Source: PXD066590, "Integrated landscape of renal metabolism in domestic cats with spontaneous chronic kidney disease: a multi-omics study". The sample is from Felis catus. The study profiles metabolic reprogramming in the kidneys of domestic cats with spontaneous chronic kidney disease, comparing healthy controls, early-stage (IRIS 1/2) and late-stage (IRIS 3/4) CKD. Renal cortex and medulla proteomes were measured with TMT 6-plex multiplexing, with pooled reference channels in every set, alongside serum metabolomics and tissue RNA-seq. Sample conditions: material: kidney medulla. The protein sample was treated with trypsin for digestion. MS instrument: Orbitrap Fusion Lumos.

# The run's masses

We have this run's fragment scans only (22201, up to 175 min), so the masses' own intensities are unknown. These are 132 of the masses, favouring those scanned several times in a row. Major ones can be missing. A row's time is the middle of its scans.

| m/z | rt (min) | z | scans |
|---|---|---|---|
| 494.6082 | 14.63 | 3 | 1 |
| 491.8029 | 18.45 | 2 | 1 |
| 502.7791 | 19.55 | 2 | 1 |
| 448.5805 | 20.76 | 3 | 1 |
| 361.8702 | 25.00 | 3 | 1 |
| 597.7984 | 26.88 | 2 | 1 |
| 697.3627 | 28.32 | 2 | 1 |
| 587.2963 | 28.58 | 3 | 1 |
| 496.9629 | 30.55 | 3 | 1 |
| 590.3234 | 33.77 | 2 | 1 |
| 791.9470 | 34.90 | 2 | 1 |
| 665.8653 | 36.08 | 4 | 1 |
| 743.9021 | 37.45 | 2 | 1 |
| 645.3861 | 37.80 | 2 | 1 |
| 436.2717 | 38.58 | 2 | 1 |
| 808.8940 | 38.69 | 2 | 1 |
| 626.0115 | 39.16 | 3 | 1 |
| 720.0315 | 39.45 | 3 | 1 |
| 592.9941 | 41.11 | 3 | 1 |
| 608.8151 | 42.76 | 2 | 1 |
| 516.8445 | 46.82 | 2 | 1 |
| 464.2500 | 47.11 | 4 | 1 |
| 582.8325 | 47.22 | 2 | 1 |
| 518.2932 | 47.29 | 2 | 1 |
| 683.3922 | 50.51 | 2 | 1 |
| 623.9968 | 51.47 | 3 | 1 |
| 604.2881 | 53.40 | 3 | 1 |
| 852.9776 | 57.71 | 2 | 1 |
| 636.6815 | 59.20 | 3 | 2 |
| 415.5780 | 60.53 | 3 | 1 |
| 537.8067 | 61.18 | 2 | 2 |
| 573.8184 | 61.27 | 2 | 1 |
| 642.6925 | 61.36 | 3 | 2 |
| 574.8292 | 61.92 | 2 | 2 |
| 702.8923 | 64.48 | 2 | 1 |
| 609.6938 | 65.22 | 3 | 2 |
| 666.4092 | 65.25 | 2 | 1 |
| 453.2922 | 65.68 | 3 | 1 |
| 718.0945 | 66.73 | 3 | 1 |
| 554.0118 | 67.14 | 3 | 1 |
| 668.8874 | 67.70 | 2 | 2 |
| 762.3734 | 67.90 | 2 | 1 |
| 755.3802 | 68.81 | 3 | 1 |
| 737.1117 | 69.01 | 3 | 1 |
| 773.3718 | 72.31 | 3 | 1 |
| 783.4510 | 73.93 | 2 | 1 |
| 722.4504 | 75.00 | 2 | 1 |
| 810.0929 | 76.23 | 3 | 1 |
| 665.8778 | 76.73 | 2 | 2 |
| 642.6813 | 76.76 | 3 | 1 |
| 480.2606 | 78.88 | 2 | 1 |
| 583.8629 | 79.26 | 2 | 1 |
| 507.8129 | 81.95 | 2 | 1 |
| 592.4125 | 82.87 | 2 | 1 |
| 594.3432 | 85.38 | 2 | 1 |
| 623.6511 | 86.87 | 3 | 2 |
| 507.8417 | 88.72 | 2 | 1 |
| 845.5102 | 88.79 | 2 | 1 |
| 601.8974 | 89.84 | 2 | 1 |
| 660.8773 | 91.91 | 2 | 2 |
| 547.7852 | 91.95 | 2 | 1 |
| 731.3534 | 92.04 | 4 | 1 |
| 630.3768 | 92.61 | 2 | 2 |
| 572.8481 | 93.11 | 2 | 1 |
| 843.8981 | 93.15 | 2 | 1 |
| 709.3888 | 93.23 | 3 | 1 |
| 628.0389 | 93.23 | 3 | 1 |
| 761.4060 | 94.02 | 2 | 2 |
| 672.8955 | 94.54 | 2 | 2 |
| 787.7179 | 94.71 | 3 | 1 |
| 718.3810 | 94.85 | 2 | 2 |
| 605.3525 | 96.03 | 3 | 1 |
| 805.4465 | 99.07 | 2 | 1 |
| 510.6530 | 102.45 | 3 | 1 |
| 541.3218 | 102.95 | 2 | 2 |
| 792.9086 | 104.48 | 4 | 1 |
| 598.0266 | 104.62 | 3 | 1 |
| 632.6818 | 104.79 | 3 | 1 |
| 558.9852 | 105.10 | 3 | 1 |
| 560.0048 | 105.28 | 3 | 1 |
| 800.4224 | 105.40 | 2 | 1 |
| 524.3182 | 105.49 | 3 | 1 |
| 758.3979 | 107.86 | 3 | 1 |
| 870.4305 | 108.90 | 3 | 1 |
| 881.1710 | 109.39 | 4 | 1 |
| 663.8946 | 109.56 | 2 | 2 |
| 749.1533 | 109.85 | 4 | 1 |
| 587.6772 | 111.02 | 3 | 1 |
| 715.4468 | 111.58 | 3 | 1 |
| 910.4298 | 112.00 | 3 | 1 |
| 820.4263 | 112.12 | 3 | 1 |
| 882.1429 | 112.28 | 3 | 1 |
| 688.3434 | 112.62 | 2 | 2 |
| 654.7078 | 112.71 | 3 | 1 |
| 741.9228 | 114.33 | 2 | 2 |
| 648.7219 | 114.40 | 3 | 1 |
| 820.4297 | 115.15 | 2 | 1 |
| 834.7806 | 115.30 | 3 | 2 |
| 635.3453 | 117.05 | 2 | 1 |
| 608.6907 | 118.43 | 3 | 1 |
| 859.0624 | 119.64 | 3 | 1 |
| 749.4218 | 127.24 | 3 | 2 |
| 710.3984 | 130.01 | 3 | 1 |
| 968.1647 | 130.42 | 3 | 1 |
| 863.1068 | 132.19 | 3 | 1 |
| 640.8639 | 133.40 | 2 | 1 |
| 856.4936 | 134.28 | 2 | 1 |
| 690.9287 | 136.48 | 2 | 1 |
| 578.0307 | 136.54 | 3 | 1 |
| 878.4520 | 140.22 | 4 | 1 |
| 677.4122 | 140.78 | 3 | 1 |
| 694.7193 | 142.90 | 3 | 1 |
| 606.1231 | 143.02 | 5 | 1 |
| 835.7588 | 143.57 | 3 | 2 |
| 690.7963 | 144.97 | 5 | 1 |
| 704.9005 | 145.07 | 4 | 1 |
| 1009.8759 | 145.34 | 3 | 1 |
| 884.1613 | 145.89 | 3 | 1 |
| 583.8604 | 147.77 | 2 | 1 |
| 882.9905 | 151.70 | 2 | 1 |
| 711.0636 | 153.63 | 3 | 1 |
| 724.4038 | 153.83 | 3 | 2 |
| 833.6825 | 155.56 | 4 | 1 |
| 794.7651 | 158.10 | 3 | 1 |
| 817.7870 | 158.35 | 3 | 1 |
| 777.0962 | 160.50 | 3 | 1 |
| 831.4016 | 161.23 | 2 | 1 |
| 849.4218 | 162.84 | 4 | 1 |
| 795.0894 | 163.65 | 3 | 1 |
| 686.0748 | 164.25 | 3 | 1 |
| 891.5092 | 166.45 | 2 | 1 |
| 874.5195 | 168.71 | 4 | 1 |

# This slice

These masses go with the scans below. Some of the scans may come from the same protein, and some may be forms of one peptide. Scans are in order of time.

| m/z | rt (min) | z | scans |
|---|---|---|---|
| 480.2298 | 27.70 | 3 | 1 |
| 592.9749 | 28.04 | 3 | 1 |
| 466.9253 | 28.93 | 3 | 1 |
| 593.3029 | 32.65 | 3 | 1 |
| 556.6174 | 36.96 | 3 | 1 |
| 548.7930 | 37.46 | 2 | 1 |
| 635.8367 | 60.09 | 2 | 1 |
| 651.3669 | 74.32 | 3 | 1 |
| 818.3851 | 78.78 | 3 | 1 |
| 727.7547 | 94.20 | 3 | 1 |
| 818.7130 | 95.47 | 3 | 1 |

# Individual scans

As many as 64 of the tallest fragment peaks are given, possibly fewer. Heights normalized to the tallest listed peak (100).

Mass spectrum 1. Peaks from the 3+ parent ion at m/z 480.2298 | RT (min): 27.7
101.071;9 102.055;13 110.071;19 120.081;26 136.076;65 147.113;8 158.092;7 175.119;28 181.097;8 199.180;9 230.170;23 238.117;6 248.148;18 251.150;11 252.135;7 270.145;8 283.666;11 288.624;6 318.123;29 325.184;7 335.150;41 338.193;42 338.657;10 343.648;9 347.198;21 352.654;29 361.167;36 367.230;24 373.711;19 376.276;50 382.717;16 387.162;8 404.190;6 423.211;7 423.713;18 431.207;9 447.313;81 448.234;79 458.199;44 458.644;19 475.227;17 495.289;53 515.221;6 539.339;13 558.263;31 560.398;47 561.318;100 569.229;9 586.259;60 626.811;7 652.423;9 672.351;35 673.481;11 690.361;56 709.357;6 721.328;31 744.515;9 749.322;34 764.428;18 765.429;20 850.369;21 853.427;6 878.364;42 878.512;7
Proposed peptides:
1. ADRDQYELLC(cam)R (secure, 99%)
Protein: Serotransferrin (TF, A0ABI7XZV6)
Ion assignments:
ion	m/z
imm. Q	101.071
imm. E	102.055
imm. Y	136.076
y1-NH3+	158.092
y1+	175.119
y2-NH3+	318.123
y2+	335.150
int. DRD	387.162
y3-NH3+	431.207
y3+	448.234
b4+	458.199
int. DRDQ	515.221
a5+	558.263
y4+	561.318
b5-NH3+	569.229
b5+	586.259
y9++	626.811
y5-H2O+	672.351
y5+	690.361
a6+	721.328
b6+	749.322
a7+	850.369
y6+	853.427
b7+	878.364

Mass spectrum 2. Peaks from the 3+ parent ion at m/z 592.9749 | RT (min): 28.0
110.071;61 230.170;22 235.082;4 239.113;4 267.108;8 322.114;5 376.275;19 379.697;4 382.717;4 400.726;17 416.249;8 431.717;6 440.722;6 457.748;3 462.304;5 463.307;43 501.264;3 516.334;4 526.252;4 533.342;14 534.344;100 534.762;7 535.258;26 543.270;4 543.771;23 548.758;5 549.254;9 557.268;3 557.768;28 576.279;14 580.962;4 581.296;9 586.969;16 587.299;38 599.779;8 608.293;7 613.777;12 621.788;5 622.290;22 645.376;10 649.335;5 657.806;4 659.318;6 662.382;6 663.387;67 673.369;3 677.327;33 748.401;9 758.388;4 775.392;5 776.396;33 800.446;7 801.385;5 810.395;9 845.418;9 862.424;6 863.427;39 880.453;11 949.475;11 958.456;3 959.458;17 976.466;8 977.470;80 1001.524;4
Proposed peptides:
1. (tmt)-WC(cam)TVSNHEASK(tmt) (secure, 99%)
Protein: Serotransferrin (TF, A0ABI7XZV6)
Ion assignments:
ion	m/z
imm. H	110.071
tag ion	230.170
int. HE-CO	239.113
int. HE	267.108
y1+	376.275
y5++	400.726
b1+	416.249
y6++	457.748
y2+	463.307
y7++	501.264
y3-H2O+	516.334
y3+	534.344
b7-H2O++	548.758
b7-NH3++	549.254
b7++	557.768
b2+	576.279
precursor-H2O+++	586.969
precursor-NH3+++	587.299
b8-NH3++	613.777
b8++	622.290
y4-H2O+	645.376
a3+	649.335
b9++	657.806
b3-H2O+	659.318
y4+	663.387
b3+	677.327
a4+	748.401
b4-H2O+	758.388
b4+	776.396
y5+	800.446
b5-H2O+	845.418
b5+	863.427
a6+	949.475
b6-H2O+	959.458
b6+	977.470
y7+	1001.524

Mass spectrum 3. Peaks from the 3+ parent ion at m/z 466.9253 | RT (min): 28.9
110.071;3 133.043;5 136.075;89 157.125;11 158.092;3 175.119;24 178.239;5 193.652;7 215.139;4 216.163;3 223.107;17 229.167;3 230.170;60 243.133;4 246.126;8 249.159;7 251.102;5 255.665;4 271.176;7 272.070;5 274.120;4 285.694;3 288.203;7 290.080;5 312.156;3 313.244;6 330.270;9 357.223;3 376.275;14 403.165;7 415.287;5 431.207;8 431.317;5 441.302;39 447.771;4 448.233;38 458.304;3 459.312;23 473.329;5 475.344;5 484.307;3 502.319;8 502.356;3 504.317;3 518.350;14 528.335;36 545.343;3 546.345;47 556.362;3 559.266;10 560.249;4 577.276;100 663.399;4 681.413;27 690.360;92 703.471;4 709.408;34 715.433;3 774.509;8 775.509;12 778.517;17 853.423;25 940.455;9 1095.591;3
Proposed peptides:
1. K(tmt)TSYLEC(cam)IR (secure, 98%)
Protein: Serotransferrin (TF, A0ABI7XZV6)
Ion assignments:
ion	m/z
imm. C(cam)	133.043
imm. Y	136.075
y1-NH3+	158.092
y1+	175.119
int. LE-CO	215.139
int. SY-CO	223.107
tag ion	230.170
int. LE	243.133
int. C(cam)I-CO	246.126
int. SY	251.102
y2-NH3+	271.176
int. EC(cam)-H2O	272.070
int. C(cam)I	274.120
y2+	288.203
int. EC(cam)	290.080
a1+	330.270
int. LEC(cam)	403.165
y3-NH3+	431.207
a2+	431.317
b2-H2O+	441.302
y3+	448.233
b2+	459.312
a3+	518.350
b3-H2O+	528.335
b3+	546.345
y4-H2O+	559.266
y4-NH3+	560.249
y4+	577.276
a4+	681.413
y5+	690.360
b4+	709.408
y6+	853.423
y7+	940.455

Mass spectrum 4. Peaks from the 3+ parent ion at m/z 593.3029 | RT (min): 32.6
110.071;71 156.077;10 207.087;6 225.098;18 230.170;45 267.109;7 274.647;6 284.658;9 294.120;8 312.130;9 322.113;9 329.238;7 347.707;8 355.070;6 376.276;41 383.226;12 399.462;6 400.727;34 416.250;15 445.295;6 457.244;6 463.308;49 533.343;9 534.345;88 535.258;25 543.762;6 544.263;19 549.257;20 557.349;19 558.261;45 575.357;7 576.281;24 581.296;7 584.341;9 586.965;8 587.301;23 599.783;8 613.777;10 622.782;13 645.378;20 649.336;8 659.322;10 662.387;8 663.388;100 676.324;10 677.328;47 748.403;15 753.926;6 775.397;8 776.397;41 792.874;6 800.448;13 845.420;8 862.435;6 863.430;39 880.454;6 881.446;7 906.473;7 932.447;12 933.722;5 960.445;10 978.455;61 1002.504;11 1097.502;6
Against scan 2, the neutral mass is about 0.98 Da heavier. Shared peaks include that scan's b4+, b5+, y1+, y2+, y3+, y4+, y5+ and y5++. Moved by the same mass, divided by the ion's charge: scan 2's b6+ to 978.455, b7++ to 558.261, b8++ to 622.782, y7+ to 1002.504.
Proposed peptides:
1. (tmt)-WC(cam)TVSN(deam)HEASK(tmt) (secure, 99%)
Protein: Serotransferrin (TF, A0ABI7XZV6)
Ion assignments:
ion	m/z
imm. H	110.071
tag ion	230.170
int. HE	267.109
y1+	376.276
y5++	400.727
b1+	416.250
y2-H2O+	445.295
y2+	463.308
y3+	534.345
b7-H2O++	549.257
b7++	558.261
b2+	576.281
precursor-H2O+++	587.301
b8-H2O++	613.777
b8++	622.782
y4-H2O+	645.378
a3+	649.336
b3-H2O+	659.322
y4+	663.388
b3+	677.328
a4+	748.403
b4+	776.397
y5+	800.448
b5-H2O+	845.420
b5+	863.430
b6-H2O+	960.445
b6+	978.455
y7+	1002.504
b7-H2O+	1097.502

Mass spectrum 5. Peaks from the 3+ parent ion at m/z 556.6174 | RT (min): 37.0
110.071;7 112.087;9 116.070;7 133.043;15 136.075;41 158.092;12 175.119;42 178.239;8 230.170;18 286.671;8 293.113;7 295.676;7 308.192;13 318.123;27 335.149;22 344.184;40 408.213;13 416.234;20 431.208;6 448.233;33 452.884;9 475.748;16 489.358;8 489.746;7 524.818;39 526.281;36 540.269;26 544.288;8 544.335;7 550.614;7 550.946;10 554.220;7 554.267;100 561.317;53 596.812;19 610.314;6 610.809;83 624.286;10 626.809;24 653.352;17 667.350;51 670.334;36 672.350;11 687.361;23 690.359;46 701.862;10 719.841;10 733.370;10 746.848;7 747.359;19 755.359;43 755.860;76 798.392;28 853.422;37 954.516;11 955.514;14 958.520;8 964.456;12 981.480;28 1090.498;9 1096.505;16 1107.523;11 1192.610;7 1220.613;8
Relative to scan 1, this peptide measures about 229.16 Da heavier. Shared peaks include scan 1's y1+, y2+, y3+, y4+, y5+, y6+ and y9++. Shifted by that mass: that scan's b4+ to 687.361, b7+ to 1107.523.
Proposed peptides:
1. (tmt)-ADRDQYELLC(cam)R (secure, 99%)
Protein: Serotransferrin (TF, A0ABI7XZV6)
Ion assignments:
ion	m/z
imm. R-NH3	112.087
imm. C(cam)	133.043
imm. Y	136.075
y1-NH3+	158.092
y1+	175.119
tag ion	230.170
b3++	286.671
int. YE	293.113
y2-NH3+	318.123
y2+	335.149
b4++	344.184
b5++	408.213
b2+	416.234
y3-NH3+	431.208
y3+	448.233
b6++	489.746
y4-NH3+	544.288
a3+	544.335
precursor-H2O+++	550.614
precursor-NH3+++	550.946
b7++	554.267
y4+	561.317
b8++	610.809
y9++	626.809
b9++	667.350
b4-NH3+	670.334
y5-H2O+	672.350
b4+	687.361
y5+	690.359
b10++	747.359
b5-NH3+	798.392
y6+	853.422
y7-NH3+	964.456
y7+	981.480
b7-NH3+	1090.498
y8+	1096.505
b7+	1107.523
a8+	1192.610
b8+	1220.613

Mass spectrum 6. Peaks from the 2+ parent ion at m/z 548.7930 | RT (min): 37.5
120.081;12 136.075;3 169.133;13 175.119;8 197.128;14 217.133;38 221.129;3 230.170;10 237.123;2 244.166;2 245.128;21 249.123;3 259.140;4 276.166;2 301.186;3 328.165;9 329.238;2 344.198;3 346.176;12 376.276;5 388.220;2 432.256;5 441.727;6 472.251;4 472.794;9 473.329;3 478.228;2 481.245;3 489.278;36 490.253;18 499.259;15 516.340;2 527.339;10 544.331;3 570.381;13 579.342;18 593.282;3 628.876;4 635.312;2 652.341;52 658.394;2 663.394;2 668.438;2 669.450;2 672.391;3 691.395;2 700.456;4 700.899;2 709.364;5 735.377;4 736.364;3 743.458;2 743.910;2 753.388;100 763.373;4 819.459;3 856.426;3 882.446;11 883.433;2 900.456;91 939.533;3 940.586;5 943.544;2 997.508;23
Proposed peptides:
1. VPFTYGGVTR (secure, 99%)
Protein: Joining chain of multimeric IgA and IgM (AK6, A0ABI7X8W1)
Ion assignments:
ion	m/z
imm. F	120.081
imm. Y	136.075
a2+	169.133
y1+	175.119
b2+	197.128
int. PF-CO	217.133
int. FT-CO	221.129
int. PF	245.128
int. FT	249.123
y2-NH3+	259.140
y2+	276.166
int. PFT-H2O	328.165
b3+	344.198
int. PFT	346.176
y4+	432.256
y8-H2O++	441.727
y5-NH3+	472.251
y5+	489.278
y9-H2O++	490.253
y9++	499.259
y6-NH3+	635.312
y6+	652.341
y7-H2O+	735.377
y7-NH3+	736.364
y7+	753.388
y8-H2O+	882.446
y8-NH3+	883.433
y8+	900.456
y9+	997.508

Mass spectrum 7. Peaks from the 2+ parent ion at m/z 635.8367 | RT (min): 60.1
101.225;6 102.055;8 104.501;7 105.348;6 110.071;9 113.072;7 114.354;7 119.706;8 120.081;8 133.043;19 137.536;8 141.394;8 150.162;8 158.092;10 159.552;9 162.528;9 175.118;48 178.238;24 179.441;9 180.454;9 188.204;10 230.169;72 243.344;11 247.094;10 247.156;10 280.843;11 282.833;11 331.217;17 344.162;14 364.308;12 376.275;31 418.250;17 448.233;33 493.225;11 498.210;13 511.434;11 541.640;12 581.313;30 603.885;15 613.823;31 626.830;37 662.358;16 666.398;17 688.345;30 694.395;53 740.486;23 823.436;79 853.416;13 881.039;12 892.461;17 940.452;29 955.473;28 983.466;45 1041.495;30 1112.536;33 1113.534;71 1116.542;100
Relative to scan 3, this peptide measures about 128.10 Da lighter. Shared peaks include scan 3's y1+, y3+, y6+ and y7+. Shifted by that mass: that scan's b2+ to 331.217 (b1+ here), b3+ to 418.250 (b2+ here), b4+ to 581.313 (b3+ here).
Proposed peptides:
1. (tmt)-TSYLEC(cam)IR (secure, 99%)
Protein: Serotransferrin (TF, A0ABI7XZV6)
Ion assignments:
ion	m/z
imm. E	102.055
imm. C(cam)	133.043
y1-NH3+	158.092
y1+	175.118
tag ion	230.169
b1+	331.217
b2+	418.250
y3+	448.233
int. SYLE	493.225
b3+	581.313
precursor-H2O++	626.830
a4+	666.398
b4+	694.395
b5+	823.436
y6+	853.416
y7+	940.452
a6+	955.473
b6+	983.466

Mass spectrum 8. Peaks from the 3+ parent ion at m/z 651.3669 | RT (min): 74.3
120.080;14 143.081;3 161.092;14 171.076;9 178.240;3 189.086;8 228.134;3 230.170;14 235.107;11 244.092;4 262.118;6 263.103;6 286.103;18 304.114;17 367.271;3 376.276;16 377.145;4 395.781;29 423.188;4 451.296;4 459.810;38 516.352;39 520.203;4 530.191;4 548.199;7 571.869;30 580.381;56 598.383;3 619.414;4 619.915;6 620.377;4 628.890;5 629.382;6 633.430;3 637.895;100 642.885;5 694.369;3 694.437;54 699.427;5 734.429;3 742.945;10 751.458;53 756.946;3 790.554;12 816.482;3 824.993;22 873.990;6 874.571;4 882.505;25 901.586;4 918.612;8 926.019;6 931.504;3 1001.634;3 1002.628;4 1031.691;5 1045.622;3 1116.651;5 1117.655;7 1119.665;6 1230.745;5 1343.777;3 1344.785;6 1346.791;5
Proposed peptides:
1. TSDFNLDQLQGK(tmt)K(tmt) (secure, 99%)
Protein: Serotransferrin (TF, A0ABI7XZV6)
Ion assignments:
ion	m/z
imm. F	120.080
a2+	161.092
b2-H2O+	171.076
b2+	189.086
int. NL	228.134
tag ion	230.170
int. DF-CO	235.107
int. DQ	244.092
int. FN	262.118
int. DF	263.103
b3-H2O+	286.103
b3+	304.114
y2++	367.271
y1+	376.276
int. DFN	377.145
y3++	395.781
y4-NH3++	451.296
y4++	459.810
y5++	516.352
b5-NH3+	548.199
y6-NH3++	571.869
y6++	580.381
y7-H2O++	628.890
y7-NH3++	629.382
y7++	637.895
y8++	694.437
y9-NH3++	742.945
y9++	751.458
y3+	790.554
y10-NH3++	816.482
y10++	824.993
y11-NH3++	873.990
y11++	882.505
y4-NH3+	901.586
y4+	918.612
y12++	926.019
y5+	1031.691

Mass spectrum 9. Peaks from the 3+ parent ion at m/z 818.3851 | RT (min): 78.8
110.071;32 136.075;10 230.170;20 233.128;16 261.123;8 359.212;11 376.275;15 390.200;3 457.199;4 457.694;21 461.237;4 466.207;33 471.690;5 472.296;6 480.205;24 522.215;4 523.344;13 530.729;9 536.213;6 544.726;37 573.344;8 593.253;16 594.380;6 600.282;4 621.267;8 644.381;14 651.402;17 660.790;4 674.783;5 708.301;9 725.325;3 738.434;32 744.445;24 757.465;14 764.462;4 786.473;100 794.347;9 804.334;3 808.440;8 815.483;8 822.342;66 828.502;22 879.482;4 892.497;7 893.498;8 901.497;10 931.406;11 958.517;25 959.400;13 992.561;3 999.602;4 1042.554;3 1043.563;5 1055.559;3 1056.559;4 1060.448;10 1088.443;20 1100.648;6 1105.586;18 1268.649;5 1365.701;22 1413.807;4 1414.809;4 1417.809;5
Proposed peptides:
1. (tmt)-C(cam)AC(cam)SNHEPYFGYSGAFK(tmt) (secure, 99%)
Protein: Serotransferrin (TF, A0ABI7XZV6)
Ion assignments:
ion	m/z
imm. H	110.071
imm. Y	136.075
tag ion	230.170
int. PY-CO	233.128
int. PY	261.123
y1+	376.275
b1+	390.200
b2+	461.237
b6-NH3++	471.690
b6++	480.205
y2+	523.344
b7-NH3++	536.213
b7++	544.726
b8++	593.253
y3+	594.380
b3+	621.267
y4+	651.402
b9++	674.783
b4+	708.301
y5+	738.434
a5+	794.347
b5-H2O+	804.334
b5+	822.342
y6+	901.497
a6+	931.406
y7+	958.517
b6+	959.400
a7+	1060.448
b7+	1088.443
y8+	1105.586
y9+	1268.649
y10+	1365.701

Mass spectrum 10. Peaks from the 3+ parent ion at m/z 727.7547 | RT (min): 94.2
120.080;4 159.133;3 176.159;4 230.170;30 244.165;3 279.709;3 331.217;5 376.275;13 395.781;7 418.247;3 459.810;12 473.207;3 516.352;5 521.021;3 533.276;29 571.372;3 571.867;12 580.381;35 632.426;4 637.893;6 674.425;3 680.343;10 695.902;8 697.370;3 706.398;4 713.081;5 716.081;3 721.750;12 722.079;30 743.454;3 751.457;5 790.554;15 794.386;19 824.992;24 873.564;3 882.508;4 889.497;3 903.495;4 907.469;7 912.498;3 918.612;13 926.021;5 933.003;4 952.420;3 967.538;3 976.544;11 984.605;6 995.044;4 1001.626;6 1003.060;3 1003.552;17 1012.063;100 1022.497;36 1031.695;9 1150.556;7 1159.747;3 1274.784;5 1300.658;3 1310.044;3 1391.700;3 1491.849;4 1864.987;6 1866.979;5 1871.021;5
Against scan 8, the neutral mass is about 229.16 Da heavier. Shared peaks include scan 8's y5+, y5++, y6++, y7++, y9++, y10++, y11++ and y12++. Shifted by that mass: that scan's b2+ to 418.247, b3+ to 533.276.
Proposed peptides:
1. (tmt)-TSDFNLDQLQGK(tmt)K(tmt) (secure, 99%)
Protein: Serotransferrin (TF, A0ABI7XZV6)
Ion assignments:
ion	m/z
imm. F	120.080
tag ion	230.170
b1+	331.217
y1+	376.275
y3++	395.781
b2+	418.247
y4++	459.810
y5++	516.352
b3+	533.276
y6-NH3++	571.867
y6++	580.381
y7++	637.893
b4+	680.343
precursor-H2O+++	721.750
precursor-NH3+++	722.079
y9++	751.457
y3+	790.554
b5+	794.386
y10++	824.992
y11++	882.508
b12++	903.495
b6+	907.469
y4+	918.612
y12++	926.021
b7+	1022.497
y5+	1031.695
b8+	1150.556
y6+	1159.747
y7+	1274.784
b10+	1391.700

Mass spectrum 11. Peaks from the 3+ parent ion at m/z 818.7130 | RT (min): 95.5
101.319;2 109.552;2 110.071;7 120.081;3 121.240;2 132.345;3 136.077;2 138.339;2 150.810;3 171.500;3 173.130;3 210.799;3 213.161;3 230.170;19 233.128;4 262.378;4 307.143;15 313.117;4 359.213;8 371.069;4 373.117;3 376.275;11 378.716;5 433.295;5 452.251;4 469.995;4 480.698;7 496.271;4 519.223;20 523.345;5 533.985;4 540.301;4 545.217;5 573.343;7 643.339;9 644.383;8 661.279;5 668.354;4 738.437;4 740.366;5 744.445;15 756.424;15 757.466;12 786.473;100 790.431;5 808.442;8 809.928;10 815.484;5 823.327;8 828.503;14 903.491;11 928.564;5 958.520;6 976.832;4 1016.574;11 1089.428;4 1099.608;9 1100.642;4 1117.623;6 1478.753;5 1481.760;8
Relative to scan 9, the neutral mass is about 0.98 Da heavier. The peaks in common include that scan's y1+, y2+, y5+ and y7+. Moved by the same mass, divided by the ion's charge: that scan's b5+ to 823.327, b6++ to 480.698, b7+ to 1089.428, b7++ to 545.217.
Proposed peptides:
1. (tmt)-C(cam)AC(cam)SN(deam)HEPYFGYSGAFK(tmt) (probable, 85%)
2. none of these (outside chance, 15%)
Protein: Serotransferrin (TF, A0ABI7XZV6)
Ion assignments:
ion	m/z
imm. H	110.071
imm. F	120.081
imm. Y	136.077
tag ion	230.170
y1+	376.275
b6++	480.698
y2+	523.345
b7++	545.217
y5+	738.437
b5+	823.327
y7+	958.520
b7+	1089.428

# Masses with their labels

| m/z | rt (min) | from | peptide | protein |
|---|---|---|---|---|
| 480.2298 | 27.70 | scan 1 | ADRDQYELLC(cam)R | Serotransferrin (A0ABI7XZV6) |
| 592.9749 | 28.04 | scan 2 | (tmt)-WC(cam)TVSNHEASK(tmt) | Serotransferrin (A0ABI7XZV6) |
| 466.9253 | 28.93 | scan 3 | K(tmt)TSYLEC(cam)IR | Serotransferrin (A0ABI7XZV6) |
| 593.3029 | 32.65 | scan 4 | (tmt)-WC(cam)TVSN(deam)HEASK(tmt) | Serotransferrin (A0ABI7XZV6) |
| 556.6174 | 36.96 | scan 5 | (tmt)-ADRDQYELLC(cam)R | Serotransferrin (A0ABI7XZV6) |
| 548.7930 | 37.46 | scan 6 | VPFTYGGVTR | AK6 |
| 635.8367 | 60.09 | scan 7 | (tmt)-TSYLEC(cam)IR | Serotransferrin (A0ABI7XZV6) |
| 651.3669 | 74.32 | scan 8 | TSDFNLDQLQGK(tmt)K(tmt) | Serotransferrin (A0ABI7XZV6) |
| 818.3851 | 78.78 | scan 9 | (tmt)-C(cam)AC(cam)SNHEPYFGYSGAFK(tmt) | Serotransferrin (A0ABI7XZV6) |
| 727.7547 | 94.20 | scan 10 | (tmt)-TSDFNLDQLQGK(tmt)K(tmt) | Serotransferrin (A0ABI7XZV6) |
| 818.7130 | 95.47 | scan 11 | (tmt)-C(cam)AC(cam)SN(deam)HEPYFGYSGAFK(tmt) | Serotransferrin (A0ABI7XZV6) |

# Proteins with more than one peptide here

- Scans 1, 2, 3, 4, 5, 7, 8, 9, 10 and 11: 6 peptides of Serotransferrin (TF, A0ABI7XZV6). These scans cover residues 28-38, 61-69, 123-135, 201-217 and 242-252 of its 708 residues.